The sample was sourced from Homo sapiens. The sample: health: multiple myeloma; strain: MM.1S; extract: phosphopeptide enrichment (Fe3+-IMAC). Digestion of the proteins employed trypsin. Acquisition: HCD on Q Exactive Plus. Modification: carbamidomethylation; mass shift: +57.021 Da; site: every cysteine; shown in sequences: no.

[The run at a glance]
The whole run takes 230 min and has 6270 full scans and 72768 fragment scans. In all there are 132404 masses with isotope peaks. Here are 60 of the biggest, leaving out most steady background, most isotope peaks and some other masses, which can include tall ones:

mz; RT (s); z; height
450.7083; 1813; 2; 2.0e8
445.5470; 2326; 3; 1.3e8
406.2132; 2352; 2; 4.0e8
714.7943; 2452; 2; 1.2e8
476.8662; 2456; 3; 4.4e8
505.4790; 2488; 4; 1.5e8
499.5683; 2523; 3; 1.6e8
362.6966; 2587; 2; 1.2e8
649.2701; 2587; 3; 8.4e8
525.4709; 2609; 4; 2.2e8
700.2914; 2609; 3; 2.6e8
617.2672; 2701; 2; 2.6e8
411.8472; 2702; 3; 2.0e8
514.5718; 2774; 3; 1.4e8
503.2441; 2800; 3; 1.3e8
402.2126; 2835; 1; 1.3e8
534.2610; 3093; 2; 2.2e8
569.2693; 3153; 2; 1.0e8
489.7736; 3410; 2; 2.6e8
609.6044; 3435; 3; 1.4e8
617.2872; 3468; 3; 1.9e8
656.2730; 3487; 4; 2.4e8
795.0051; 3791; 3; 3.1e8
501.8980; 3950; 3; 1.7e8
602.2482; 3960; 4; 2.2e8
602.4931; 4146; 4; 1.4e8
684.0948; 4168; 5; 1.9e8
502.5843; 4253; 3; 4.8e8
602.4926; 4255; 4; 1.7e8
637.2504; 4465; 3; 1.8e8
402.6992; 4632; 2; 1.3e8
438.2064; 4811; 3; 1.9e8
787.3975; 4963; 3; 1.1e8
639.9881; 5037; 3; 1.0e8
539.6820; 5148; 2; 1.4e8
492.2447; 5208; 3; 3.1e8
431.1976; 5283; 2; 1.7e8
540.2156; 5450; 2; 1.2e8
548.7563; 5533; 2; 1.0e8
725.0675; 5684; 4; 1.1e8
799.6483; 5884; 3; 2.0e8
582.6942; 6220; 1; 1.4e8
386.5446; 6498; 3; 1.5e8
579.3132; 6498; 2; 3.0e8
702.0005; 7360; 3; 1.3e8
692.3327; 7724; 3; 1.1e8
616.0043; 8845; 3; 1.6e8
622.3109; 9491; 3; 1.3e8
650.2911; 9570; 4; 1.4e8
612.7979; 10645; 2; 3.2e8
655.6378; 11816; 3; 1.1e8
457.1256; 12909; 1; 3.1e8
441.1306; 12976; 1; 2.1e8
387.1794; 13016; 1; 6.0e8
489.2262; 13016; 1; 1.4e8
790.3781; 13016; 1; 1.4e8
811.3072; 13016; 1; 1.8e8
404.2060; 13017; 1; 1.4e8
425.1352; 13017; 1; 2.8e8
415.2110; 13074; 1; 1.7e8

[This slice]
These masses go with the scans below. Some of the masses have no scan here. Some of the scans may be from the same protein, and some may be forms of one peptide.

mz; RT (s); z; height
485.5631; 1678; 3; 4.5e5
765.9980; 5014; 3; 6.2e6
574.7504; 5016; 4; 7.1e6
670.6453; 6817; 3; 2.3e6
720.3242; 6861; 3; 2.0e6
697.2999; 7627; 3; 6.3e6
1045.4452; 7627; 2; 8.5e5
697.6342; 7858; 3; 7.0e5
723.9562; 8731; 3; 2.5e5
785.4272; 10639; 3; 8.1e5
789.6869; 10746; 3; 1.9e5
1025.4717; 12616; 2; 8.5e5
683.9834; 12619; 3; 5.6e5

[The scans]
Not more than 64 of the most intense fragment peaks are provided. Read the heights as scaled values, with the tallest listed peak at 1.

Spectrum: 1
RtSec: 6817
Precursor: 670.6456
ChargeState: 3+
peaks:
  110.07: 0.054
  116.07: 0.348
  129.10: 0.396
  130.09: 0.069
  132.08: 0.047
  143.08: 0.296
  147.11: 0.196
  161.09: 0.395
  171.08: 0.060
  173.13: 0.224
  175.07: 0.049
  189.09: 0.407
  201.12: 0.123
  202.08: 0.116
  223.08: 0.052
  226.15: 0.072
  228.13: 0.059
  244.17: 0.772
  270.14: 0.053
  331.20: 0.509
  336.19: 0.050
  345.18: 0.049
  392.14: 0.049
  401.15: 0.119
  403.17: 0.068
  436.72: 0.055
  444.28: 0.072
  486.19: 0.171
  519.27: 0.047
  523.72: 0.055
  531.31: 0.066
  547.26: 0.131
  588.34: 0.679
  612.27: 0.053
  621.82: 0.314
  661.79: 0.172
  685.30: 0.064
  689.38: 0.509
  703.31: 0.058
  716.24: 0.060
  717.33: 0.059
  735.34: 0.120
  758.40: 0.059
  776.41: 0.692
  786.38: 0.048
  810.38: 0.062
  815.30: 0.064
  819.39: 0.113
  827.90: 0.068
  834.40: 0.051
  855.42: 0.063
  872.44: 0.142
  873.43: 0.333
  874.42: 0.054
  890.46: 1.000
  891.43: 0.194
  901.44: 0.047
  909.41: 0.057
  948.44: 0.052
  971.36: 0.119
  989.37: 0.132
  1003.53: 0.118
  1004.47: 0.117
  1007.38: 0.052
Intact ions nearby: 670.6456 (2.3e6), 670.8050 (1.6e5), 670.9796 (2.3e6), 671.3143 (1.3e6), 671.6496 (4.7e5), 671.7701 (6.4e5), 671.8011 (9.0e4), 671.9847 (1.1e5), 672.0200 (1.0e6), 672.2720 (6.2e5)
Possible identities:
- STPS[+79.9663]HGSVSSLNSTGSLSPK (prob. 0.45)
- STPSHGS[+79.9663]VSSLNSTGSLSPK (prob. 0.40)
- ST[+79.9663]PSHGSVSSLNSTGSLSPK (prob. 0.10)
The doubt is over which residue is modified.
Matched peaks under the best match: y1 = 147.11; y2 = 244.17; y3 = 331.20; y4 = 444.28; y5 = 531.31; y6 = 588.34; y7 = 689.38; y8 = 776.41; y9 = 890.46; b2 = 189.09; b10 = 1007.38; y1-H2O = 129.10; y1-NH3 = 130.09; y2-H2O = 226.15; y7-H2O++ = 336.19; y8-H2O = 758.40; y9-H2O = 872.44; y9-NH3 = 873.43; y9-H2O++ = 436.72; b2-H2O = 171.08; b7-H2O = 716.24; b8-H3PO4 = 735.34; b8-H2O = 815.30; b10-H3PO4 = 909.41; b10-H2O = 989.37; a2 = 161.09; int(SL-CO) = 173.13; int(SS) = 175.07; int(SL) = 201.12; int(NS) = 202.08; int(LN) = 228.13; int(GSLS) = 345.18; imm(H) = 110.07

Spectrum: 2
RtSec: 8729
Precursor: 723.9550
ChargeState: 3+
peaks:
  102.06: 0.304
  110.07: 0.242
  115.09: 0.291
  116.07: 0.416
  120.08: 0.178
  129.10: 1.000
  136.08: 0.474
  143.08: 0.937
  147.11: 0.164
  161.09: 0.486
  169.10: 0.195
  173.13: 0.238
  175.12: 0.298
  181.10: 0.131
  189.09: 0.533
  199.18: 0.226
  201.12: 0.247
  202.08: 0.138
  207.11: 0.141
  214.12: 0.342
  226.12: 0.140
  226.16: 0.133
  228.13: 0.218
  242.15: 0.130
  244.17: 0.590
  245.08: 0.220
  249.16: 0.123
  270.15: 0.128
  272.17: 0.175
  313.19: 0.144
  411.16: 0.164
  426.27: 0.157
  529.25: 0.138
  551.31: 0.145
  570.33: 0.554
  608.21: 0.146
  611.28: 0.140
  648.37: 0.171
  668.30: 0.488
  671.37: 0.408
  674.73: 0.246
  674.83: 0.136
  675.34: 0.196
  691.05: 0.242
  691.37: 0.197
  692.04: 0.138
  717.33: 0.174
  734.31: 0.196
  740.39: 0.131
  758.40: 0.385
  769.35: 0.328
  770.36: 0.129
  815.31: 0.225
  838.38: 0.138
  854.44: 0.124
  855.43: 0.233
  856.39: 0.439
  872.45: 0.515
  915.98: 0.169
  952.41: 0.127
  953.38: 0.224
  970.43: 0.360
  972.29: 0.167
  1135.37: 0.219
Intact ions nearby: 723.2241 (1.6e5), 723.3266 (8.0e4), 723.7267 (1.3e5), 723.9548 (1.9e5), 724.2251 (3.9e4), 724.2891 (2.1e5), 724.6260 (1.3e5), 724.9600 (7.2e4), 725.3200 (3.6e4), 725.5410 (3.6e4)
Possible identities:
- STPS[+79.9663]HGS[+79.9663]VSSLNSTGSLS[+79.9663]PK (prob. 0.35)
- STPS[+79.9663]HGSVS[+79.9663]SLNSTGSLS[+79.9663]PK (prob. 0.15)
- STPSHGS[+79.9663]VS[+79.9663]SLNSTGSLS[+79.9663]PK (prob. 0.15)
The doubt is over which residue is modified.
Matched peaks under the best match: y1 = 147.11; y2 = 244.17; y3 = 411.16; y5 = 611.28; y6 = 668.30; y7 = 769.35; y8 = 856.39; y9 = 970.43; b2 = 189.09; y1-H2O = 129.10; y2-H2O = 226.16; y3-H3PO4 = 313.19; y4-H3PO4 = 426.27; y6-H3PO4 = 570.33; y7-H3PO4 = 671.37; y8-H3PO4 = 758.40; y8-H2O = 838.38; y9-H3PO4 = 872.45; y9-H2O = 952.41; b8-H3PO4 = 815.31; a2 = 161.09; imm(H) = 110.07

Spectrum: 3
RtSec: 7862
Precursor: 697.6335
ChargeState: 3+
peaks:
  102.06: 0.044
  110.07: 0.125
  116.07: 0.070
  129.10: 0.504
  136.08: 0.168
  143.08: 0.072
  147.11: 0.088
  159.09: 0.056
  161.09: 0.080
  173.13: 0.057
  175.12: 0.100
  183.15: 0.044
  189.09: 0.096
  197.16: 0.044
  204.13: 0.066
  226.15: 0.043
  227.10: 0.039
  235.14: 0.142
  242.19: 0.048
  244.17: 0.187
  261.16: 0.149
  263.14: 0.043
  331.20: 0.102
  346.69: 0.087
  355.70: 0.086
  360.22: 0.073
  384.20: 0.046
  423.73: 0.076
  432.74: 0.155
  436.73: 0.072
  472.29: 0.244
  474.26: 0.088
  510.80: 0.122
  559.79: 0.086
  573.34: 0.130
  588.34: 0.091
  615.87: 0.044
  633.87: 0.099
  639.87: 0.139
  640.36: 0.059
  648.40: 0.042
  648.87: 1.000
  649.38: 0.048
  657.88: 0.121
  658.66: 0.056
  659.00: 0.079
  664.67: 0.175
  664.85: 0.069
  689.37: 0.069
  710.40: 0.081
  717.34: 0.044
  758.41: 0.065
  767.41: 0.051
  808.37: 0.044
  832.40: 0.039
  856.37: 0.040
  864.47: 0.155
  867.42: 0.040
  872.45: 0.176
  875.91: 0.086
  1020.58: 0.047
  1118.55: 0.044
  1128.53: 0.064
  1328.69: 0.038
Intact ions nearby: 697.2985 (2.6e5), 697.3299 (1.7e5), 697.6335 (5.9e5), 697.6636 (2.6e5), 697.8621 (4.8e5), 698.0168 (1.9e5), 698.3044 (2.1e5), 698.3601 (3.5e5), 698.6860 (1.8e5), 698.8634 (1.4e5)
Possible identities:
- STPSHGSVS[+79.9663]SLNS[+79.9663]TGSLSPK with an M+1 precursor (prob. 0.30)
- STPSHGS[+79.9663]VSSLNS[+79.9663]TGSLSPK with an M+1 precursor (prob. 0.20)
- STPSHGSVSS[+79.9663]LNS[+79.9663]TGSLSPK with an M+1 precursor (prob. 0.20)
- STPS[+79.9663]HGSVSSLNS[+79.9663]TGSLSPK with an M+1 precursor (prob. 0.10)
The doubt is over which residue is modified.
Matched peaks under the best match: y1 = 147.11; y2 = 244.17; y3 = 331.20; y6 = 588.34; b2 = 189.09; y1-H2O = 129.10; y2-H2O = 226.15; y8-H3PO4 = 758.41; y9-H3PO4 = 872.45; y9-H3PO4++ = 436.73; a2 = 161.09; imm(H) = 110.07

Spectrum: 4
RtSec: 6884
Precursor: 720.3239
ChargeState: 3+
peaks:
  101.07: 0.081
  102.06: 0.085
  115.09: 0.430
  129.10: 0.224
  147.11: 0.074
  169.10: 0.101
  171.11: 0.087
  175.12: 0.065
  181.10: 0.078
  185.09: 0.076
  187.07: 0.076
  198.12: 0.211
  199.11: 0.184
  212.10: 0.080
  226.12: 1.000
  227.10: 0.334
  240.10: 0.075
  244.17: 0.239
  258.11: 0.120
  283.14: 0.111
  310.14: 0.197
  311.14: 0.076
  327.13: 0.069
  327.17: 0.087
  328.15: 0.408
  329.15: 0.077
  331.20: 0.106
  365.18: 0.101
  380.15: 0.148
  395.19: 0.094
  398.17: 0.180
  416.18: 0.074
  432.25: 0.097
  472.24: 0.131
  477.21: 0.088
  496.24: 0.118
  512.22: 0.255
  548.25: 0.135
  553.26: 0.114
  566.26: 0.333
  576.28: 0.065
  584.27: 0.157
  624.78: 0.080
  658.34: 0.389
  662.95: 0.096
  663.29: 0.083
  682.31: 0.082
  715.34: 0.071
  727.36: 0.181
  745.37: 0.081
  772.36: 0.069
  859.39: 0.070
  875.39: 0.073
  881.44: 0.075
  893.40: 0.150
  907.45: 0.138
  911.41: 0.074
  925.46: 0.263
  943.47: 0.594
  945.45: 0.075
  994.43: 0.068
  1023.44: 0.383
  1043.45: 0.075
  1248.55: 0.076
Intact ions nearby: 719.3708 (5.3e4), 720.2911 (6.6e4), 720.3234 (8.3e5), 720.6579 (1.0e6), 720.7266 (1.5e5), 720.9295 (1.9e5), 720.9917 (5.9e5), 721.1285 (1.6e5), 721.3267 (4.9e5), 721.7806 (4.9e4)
Possible identities:
- EGAASPAPETPQPTS[+79.9663]PETSPK (prob. 0.80)
- EGAASPAPETPQPT[+79.9663]SPETSPK (prob. 0.20)
The doubt is over which residue is modified.
Matched peaks under the best match: y1 = 147.11; y2 = 244.17; y3 = 331.20; y4 = 432.25; y6 = 658.34; y9 = 1023.44; y9++ = 512.22; y11 = 1248.55; y11++ = 624.78; b2 = 187.07; b3 = 258.11; b4 = 329.15; b5 = 416.18; b7 = 584.27; b10 = 911.41; y1-H2O = 129.10; y7-H3PO4 = 727.36; y9-H3PO4 = 925.46; b3-H2O = 240.10; b4-H2O = 311.14; b5-H2O = 398.17; b7-H2O = 566.26; b10-H2O = 893.40; a1 = 102.06; int(PET-H2O) = 310.14; int(TPQ) = 327.17; int(PET) = 328.15; int(PAPE) = 395.19; int(PAPET) = 496.24; int(PETPQ) = 553.26; imm(Q) = 101.07

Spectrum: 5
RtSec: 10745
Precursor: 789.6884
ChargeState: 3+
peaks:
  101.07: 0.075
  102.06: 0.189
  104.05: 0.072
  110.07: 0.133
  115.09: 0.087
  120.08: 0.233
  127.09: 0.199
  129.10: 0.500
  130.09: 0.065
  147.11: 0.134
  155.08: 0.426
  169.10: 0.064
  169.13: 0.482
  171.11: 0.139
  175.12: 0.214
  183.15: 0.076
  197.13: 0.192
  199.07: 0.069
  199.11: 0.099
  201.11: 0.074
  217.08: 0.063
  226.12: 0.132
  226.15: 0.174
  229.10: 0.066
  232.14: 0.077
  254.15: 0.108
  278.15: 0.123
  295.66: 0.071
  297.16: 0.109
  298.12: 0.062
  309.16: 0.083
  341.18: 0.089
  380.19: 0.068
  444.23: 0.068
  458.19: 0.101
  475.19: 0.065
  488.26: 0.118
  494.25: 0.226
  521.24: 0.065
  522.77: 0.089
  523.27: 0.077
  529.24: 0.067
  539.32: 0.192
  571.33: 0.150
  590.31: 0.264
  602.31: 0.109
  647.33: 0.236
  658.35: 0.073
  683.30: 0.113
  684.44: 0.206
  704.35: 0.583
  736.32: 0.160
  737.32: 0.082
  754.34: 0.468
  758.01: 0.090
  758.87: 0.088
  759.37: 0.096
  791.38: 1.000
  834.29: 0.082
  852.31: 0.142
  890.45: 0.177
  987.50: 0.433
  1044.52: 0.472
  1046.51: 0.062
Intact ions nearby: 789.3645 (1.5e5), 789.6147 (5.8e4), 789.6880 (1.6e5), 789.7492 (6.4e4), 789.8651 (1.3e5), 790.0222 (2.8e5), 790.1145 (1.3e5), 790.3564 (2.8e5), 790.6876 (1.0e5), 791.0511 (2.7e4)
Possible identities:
- TGSET[+79.9663]PQAPMSGVGPVSGGPGGFGR (prob. 0.65)
- TGS[+79.9663]ETPQAPMSGVGPVSGGPGGFGR (prob. 0.20)
- T[+79.9663]GSETPQAPMSGVGPVSGGPGGFGR (prob. 0.10)
The doubt is over which residue is modified.
Matched peaks under the best match: y1 = 175.12; y2 = 232.14; y6 = 590.31; y6++ = 295.66; y7 = 647.33; y8 = 704.35; y9 = 791.38; y10 = 890.45; y11 = 987.50; y11++ = 494.25; y12 = 1044.52; y12++ = 522.77; b8 = 852.31; b5-H3PO4 = 458.19; b7-H3PO4 = 683.30; b8-H3PO4 = 754.34; int(GP-CO) = 127.09; int(GP) = 155.08; int(AP) = 169.10; int(PV-CO) = 169.13; int(PV) = 197.13; int(SE-H2O) = 199.07; int(PM-CO) = 201.11; int(SE) = 217.08; int(PQ) = 226.12; int(PM) = 229.10; int(VGP) = 254.15; int(PQA) = 297.16; int(GPVS) = 341.18; int(PMSGVG) = 529.24; imm(Q) = 101.07; imm(E) = 102.06; imm(M) = 104.05; imm(F) = 120.08

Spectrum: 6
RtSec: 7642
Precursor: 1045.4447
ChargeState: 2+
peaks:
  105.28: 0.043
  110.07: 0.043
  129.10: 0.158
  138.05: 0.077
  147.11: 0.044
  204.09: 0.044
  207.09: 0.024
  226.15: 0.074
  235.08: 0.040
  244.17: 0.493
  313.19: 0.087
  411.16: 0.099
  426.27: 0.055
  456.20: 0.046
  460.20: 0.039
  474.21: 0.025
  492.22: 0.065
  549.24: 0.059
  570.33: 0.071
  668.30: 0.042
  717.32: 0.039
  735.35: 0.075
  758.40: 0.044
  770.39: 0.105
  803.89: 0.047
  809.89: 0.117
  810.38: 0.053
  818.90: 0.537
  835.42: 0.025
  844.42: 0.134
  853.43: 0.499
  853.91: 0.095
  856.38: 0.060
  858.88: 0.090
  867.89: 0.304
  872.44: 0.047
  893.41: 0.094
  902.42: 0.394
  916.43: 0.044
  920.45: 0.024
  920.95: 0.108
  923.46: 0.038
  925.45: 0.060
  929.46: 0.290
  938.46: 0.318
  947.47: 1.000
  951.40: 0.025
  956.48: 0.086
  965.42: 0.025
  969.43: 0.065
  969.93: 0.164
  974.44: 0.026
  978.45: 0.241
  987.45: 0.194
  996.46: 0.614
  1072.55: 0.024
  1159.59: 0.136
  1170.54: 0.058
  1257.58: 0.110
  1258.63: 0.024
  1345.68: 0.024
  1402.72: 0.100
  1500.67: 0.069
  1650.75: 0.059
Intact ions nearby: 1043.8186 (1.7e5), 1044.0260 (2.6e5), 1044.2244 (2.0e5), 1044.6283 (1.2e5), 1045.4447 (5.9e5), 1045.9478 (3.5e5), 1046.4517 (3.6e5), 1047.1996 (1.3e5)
Possible identities:
- STPS[+79.9663]HGSVSSLNSTGSLS[+79.9663]PK (prob. 0.95)
Matched peaks: y1 = 147.11; y2 = 244.17; y3 = 411.16; y6 = 668.30; y8 = 856.38; y11 = 1170.54; y12 = 1257.58; y15 = 1500.67; y18++ = 951.40; y1-H2O = 129.10; y2-H2O = 226.15; y3-H3PO4 = 313.19; y4-H3PO4 = 426.27; y6-H3PO4 = 570.33; y8-H3PO4 = 758.40; y9-H3PO4 = 872.44; y11-H3PO4 = 1072.55; y12-H3PO4 = 1159.59; y14-H3PO4 = 1345.68; y15-H3PO4 = 1402.72; y16-H3PO4++ = 770.39; y16-H2O++ = 810.38; y18-H3PO4++ = 902.42; b5-H3PO4 = 492.22; b6-H3PO4 = 549.24; b8-H3PO4 = 735.35; precursor-H3PO4++ = 996.46; imm(H) = 110.07

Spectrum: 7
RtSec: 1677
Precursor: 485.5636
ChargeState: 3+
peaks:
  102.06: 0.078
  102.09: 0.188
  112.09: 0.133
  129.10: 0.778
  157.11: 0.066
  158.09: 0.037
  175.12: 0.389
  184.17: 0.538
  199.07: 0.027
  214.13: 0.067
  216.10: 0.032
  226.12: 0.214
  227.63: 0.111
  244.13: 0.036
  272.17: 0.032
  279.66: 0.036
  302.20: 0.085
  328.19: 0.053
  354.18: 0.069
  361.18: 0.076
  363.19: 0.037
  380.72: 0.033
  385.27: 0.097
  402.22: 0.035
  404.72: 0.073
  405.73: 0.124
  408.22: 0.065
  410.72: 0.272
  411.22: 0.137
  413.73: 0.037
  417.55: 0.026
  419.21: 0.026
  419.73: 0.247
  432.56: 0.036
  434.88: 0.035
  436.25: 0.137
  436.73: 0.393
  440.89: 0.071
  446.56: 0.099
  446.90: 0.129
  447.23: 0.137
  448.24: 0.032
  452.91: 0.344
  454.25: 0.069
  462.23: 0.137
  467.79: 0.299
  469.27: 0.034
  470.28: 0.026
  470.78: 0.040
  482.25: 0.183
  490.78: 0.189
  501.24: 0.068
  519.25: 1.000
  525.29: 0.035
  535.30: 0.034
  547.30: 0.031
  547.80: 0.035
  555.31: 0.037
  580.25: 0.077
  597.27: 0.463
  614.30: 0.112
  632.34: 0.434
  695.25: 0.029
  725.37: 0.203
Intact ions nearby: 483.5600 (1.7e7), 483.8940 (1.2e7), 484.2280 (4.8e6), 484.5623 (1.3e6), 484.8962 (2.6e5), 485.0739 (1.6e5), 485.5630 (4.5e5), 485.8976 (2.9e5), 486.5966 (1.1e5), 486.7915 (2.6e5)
Possible identities:
- RGQS[+79.9663]ADKLGTGER (prob. 0.99)
Matched peaks: y1 = 175.12; y3 = 361.18; y4 = 462.23; y5 = 519.25; y6 = 632.34; y7++ = 380.72; b2 = 214.13; b6 = 695.25; y1-H2O = 157.11; y1-NH3 = 158.09; y5-H2O = 501.24; b5-H3PO4 = 482.25; b6-H3PO4 = 597.27; b7-H3PO4 = 725.37; b7-H3PO4++ = 363.19; b8-H3PO4++ = 419.73; b9-H3PO4++ = 448.24; precursor-H3PO4+++ = 452.91; int(GTG) = 216.10; int(DK) = 244.13; imm(E) = 102.06; imm(R-NH3) = 112.09

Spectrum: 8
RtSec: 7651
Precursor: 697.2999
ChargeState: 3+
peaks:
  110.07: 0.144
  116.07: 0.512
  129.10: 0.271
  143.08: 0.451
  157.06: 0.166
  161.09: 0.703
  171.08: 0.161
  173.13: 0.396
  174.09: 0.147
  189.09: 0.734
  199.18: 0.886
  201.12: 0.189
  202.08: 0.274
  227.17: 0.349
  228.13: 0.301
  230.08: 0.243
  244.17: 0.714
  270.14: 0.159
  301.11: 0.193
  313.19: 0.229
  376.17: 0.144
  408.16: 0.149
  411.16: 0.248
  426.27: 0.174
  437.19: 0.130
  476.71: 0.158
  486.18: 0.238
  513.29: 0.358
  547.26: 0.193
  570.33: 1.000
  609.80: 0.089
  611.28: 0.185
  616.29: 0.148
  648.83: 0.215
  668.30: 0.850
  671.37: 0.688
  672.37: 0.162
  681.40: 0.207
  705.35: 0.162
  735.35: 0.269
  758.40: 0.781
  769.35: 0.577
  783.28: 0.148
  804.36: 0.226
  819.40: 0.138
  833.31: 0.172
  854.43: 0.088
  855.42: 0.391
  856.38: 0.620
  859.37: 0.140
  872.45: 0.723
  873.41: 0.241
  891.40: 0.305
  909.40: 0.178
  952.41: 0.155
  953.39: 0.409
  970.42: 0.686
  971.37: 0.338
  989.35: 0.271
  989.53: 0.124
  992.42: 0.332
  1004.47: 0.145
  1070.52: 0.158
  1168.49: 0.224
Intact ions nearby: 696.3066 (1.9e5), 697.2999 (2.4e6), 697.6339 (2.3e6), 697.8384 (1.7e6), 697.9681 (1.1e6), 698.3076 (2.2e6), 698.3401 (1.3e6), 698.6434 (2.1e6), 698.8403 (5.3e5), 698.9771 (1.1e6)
Same neutral mass as scan 6, at another charge and at about the same time. A modification may sit on another residue here, which would move the fragments between the two sites. Shared peaks include that scan's y2, y3, y6 and y8.
Possible identities:
- STPSHGS[+79.9663]VSSLNSTGSLS[+79.9663]PK (prob. 0.60)
- STPS[+79.9663]HGSVSSLNSTGSLS[+79.9663]PK (prob. 0.20)
- STPSHGSVS[+79.9663]SLNSTGSLS[+79.9663]PK (prob. 0.10)
The doubt is over which residue is modified.
Matched peaks under the best match: y2 = 244.17; y3 = 411.16; y5 = 611.28; y6 = 668.30; y7 = 769.35; y8 = 856.38; y9 = 970.42; b2 = 189.09; b8 = 833.31; y1-H2O = 129.10; y3-H3PO4 = 313.19; y4-H3PO4 = 426.27; y6-H3PO4 = 570.33; y7-H3PO4 = 671.37; y7-H2O++ = 376.17; y8-H3PO4 = 758.40; y9-H3PO4 = 872.45; y9-H2O = 952.41; y9-NH3 = 953.39; y9-H2O++ = 476.71; b2-H2O = 171.08; b8-H2O++ = 408.16; b10-H3PO4 = 909.40; a2 = 161.09; int(SL-CO) = 173.13; int(NS-CO) = 174.09; int(SL) = 201.12; int(NS) = 202.08; int(LN) = 228.13; imm(H) = 110.07

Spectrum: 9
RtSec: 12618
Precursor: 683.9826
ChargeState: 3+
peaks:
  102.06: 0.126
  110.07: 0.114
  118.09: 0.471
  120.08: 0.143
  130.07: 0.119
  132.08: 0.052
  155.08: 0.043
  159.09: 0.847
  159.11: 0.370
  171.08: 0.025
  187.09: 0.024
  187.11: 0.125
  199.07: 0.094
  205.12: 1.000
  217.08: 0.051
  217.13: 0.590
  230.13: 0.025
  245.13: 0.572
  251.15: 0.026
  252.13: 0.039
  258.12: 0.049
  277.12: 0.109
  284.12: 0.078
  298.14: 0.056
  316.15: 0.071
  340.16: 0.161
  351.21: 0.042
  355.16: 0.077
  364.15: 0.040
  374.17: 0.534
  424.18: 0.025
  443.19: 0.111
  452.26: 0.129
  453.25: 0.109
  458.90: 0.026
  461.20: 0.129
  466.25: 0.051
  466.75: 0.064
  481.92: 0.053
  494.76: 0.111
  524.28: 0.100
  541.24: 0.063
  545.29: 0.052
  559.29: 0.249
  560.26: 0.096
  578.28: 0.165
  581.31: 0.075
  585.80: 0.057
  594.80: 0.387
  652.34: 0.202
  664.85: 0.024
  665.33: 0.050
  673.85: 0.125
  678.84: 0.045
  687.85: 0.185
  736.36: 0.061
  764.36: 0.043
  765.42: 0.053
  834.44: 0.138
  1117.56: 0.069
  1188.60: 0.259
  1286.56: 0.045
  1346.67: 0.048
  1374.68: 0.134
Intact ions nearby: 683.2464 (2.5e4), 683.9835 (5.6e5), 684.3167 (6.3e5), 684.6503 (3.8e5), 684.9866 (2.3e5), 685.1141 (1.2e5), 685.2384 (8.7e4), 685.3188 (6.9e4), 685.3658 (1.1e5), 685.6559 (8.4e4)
Possible identities:
- TTHLAGALS[+79.9663]PGEAWPFESV (prob. 0.99)
Matched peaks: y1 = 118.09; y2 = 205.12; y5 = 578.28; y6 = 764.36; b3 = 340.16; b4 = 453.25; b5 = 524.28; b6 = 581.31; b7 = 652.34; b8 = 765.42; b13 = 1286.56; y2-H2O = 187.11; y3-H2O = 316.15; b9-H3PO4 = 834.44; b10-H3PO4++ = 466.25; b11-H3PO4++ = 494.76; b12-H3PO4 = 1117.56; b12-H3PO4++ = 559.29; b13-H3PO4 = 1188.60; b13-H3PO4++ = 594.80; b14-H3PO4 = 1374.68; b14-H3PO4++ = 687.85; b15-H3PO4++ = 736.36; int(PG) = 155.08; int(ES-H2O) = 199.07; int(ES) = 217.08; int(PF-CO) = 217.13; int(AW-CO) = 230.13; int(PF) = 245.13; int(HL) = 251.15; int(AW) = 258.12; int(FE) = 277.12; int(PGE) = 284.12; int(PGEA) = 355.16; int(FES) = 364.15; int(PFE) = 374.17; int(PFES) = 461.20; int(PGEAW) = 541.24; imm(E) = 102.06; imm(H) = 110.07; imm(F) = 120.08; imm(W) = 159.09

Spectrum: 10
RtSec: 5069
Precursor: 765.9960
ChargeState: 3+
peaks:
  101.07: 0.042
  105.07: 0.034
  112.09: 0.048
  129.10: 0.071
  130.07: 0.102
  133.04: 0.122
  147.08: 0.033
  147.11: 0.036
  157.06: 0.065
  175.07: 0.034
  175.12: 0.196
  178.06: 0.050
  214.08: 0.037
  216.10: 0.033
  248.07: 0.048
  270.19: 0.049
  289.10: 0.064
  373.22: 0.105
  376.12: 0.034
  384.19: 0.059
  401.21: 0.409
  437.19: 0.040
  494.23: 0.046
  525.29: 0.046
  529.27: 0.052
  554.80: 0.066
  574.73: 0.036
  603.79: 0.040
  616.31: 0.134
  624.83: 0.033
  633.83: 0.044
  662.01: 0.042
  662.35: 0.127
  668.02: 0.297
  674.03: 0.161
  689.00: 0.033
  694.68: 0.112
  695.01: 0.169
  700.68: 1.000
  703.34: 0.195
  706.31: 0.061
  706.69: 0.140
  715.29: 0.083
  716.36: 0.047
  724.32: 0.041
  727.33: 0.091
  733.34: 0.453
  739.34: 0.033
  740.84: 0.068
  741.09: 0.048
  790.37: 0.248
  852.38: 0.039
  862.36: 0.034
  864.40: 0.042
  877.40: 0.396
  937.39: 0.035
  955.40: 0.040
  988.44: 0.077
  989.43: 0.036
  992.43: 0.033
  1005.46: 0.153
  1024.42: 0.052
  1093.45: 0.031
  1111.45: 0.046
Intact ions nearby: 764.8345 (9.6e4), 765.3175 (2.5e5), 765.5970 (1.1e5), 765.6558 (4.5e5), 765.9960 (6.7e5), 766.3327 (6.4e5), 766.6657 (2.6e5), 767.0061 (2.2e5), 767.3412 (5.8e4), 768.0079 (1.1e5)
Possible identities:
- LRS[+79.9663]WTSSGSSCQSSSSQPER with an M+2 precursor (prob. 0.98)
Matched peaks: y1 = 175.12; y3 = 401.21; y4 = 529.27; y5 = 616.31; y6 = 703.34; y7 = 790.37; y8 = 877.40; y9 = 1005.46; b2 = 270.19; b3 = 437.19; b5 = 724.32; b8 = 955.40; y3-NH3 = 384.19; y9-NH3 = 988.44; y9-H2O++ = 494.23; y10-NH3++ = 574.73; b4-H3PO4 = 525.29; b5-H2O = 706.31; b8-H2O = 937.39; b9-H2O = 1024.42; b10-H2O = 1111.45; imm(Q) = 101.07; imm(R-NH3) = 112.09; imm(C(cam)) = 133.04

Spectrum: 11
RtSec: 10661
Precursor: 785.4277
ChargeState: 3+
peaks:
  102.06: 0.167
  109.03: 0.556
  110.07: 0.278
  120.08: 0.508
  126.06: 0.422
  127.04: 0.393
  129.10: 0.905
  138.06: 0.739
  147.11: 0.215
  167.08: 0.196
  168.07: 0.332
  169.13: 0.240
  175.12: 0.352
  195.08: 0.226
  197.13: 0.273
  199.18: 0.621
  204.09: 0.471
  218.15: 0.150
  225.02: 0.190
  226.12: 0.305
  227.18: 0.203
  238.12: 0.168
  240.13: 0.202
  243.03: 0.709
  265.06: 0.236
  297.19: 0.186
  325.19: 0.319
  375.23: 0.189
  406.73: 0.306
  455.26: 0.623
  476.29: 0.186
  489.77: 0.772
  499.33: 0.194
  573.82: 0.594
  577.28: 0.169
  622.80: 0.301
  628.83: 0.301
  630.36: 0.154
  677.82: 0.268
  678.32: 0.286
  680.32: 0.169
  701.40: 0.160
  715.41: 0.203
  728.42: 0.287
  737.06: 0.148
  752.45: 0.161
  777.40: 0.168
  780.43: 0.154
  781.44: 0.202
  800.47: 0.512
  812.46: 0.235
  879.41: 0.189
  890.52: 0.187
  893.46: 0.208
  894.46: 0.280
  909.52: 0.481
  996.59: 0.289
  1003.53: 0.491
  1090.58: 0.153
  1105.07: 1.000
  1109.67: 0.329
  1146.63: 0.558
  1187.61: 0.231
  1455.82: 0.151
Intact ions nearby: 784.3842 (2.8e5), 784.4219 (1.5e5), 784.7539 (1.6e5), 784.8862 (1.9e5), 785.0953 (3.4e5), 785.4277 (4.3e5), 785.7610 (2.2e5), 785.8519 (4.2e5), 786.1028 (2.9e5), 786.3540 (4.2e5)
Possible identities:
- KTVFPGAVPVLPAS[+79.9663]PPPKDSLR with an M+1 precursor (prob. 0.99)
Matched peaks: y1 = 175.12; y3 = 375.23; y6 = 715.41; y7 = 812.46; y7++ = 406.73; y8 = 909.52; y8++ = 455.26; y11++ = 622.80; y14++ = 777.40; b4 = 476.29; b6 = 630.36; b7 = 701.40; b8 = 800.47; b10 = 996.59; b11 = 1109.67; y9-H3PO4++ = 489.77; y11-H3PO4 = 1146.63; y11-H3PO4++ = 573.82; y14-H3PO4 = 1455.82; y14-H3PO4++ = 728.42; int(PGA) = 226.12; int(PGAV) = 325.19; imm(F) = 120.08

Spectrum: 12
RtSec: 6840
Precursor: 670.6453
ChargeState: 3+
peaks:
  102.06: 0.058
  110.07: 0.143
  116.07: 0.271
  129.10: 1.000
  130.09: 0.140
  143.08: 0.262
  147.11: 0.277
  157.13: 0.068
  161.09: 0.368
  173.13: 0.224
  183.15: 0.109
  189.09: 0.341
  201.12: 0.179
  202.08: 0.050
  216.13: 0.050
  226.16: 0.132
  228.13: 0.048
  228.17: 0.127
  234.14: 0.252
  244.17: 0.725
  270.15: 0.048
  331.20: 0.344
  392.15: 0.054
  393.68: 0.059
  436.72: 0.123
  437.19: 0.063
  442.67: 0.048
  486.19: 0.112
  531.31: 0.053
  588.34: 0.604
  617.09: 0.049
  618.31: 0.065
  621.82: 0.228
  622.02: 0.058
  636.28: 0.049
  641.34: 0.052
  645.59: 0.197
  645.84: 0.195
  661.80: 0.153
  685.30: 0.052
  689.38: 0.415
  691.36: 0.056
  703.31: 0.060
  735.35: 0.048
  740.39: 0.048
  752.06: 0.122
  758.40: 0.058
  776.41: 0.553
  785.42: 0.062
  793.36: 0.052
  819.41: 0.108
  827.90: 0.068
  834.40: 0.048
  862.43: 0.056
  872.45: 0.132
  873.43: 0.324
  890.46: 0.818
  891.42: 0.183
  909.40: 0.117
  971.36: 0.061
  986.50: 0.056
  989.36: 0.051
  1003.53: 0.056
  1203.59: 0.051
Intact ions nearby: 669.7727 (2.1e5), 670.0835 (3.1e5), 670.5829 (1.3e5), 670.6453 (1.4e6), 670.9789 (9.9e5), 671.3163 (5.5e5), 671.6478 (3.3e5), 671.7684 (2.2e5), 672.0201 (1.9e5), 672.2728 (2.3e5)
Relative to scan 6, the neutral mass is about 79.96 Da lighter. Shared peaks include scan 6's y1 and y2. Moved by the same mass: scan 6's y3 to 331.20, y6 to 588.34, y8 to 776.41.
Possible identities:
- STPSHGS[+79.9663]VSSLNSTGSLSPK (prob. 0.60)
- STPS[+79.9663]HGSVSSLNSTGSLSPK (prob. 0.20)
- STPSHGSVS[+79.9663]SLNSTGSLSPK (prob. 0.15)
The doubt is over which residue is modified.
Matched peaks under the best match: y1 = 147.11; y2 = 244.17; y3 = 331.20; y5 = 531.31; y6 = 588.34; y7 = 689.38; y8 = 776.41; y9 = 890.46; y10 = 1003.53; b2 = 189.09; y1-H2O = 129.10; y1-NH3 = 130.09; y2-H2O = 226.16; y8-H2O = 758.40; y9-H2O = 872.45; y9-NH3 = 873.43; y9-H2O++ = 436.72; y18-H3PO4++ = 862.43; b7-H3PO4 = 636.28; b8-H3PO4 = 735.35; b10-H3PO4 = 909.40; a2 = 161.09; int(SL-CO) = 173.13; int(SL) = 201.12; int(NS) = 202.08; int(LN) = 228.13; imm(H) = 110.07

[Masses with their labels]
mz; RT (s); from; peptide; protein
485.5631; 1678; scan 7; RGQS[+79.9663]ADKLGTGER; MAST3
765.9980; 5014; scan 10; LRS[+79.9663]WTSSGSSCQSSSSQPER with an M+2 precursor; MAST3
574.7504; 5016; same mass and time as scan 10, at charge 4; LRS[+79.9663]WTSSGSSCQSSSSQPER with an M+2 precursor; MAST3
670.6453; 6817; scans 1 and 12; STPSHGS[+79.9663]VSSLNSTGSLSPK (site uncertain); EPS15L1
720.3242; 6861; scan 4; EGAASPAPETPQPTS[+79.9663]PETSPK (site uncertain); CCDC9
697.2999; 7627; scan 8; STPSHGS[+79.9663]VSSLNSTGSLS[+79.9663]PK (site uncertain); EPS15L1
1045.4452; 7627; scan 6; STPS[+79.9663]HGSVSSLNSTGSLS[+79.9663]PK; EPS15L1
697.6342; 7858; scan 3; STPSHGSVS[+79.9663]SLNS[+79.9663]TGSLSPK with an M+1 precursor (only a guess); EPS15L1, if the peptide is right
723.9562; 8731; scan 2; STPS[+79.9663]HGS[+79.9663]VSSLNSTGSLS[+79.9663]PK (only a guess); EPS15L1, if the peptide is right
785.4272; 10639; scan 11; KTVFPGAVPVLPAS[+79.9663]PPPKDSLR with an M+1 precursor; EPS15L1
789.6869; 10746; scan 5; TGSET[+79.9663]PQAPMSGVGPVSGGPGGFGR (site uncertain); PSPC1
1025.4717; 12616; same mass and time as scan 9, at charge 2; TTHLAGALS[+79.9663]PGEAWPFESV; CCDC9
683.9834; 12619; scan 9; TTHLAGALS[+79.9663]PGEAWPFESV; CCDC9

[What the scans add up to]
- Scans 1, 6, 8, 11 and 12: 2 peptides of Epidermal growth factor receptor substrate 15-like 1 (EPS15L1, Q9UBC2). These scans cover residues 216-257 of its 864 residues. Scans 2 and 3 may belong here too.
- Scans 4 and 9: 2 peptides of Coiled-coil domain-containing protein 9 (CCDC9, Q9Y3X0). These scans cover residues 372-392 and 513-531 of its 531 residues.
- Scans 7 and 10: 2 peptides of Microtubule-associated serine/threonine-protein kinase 3 (MAST3, O60307). These scans cover residues 752-771 and 1220-1232 of its 1309 residues.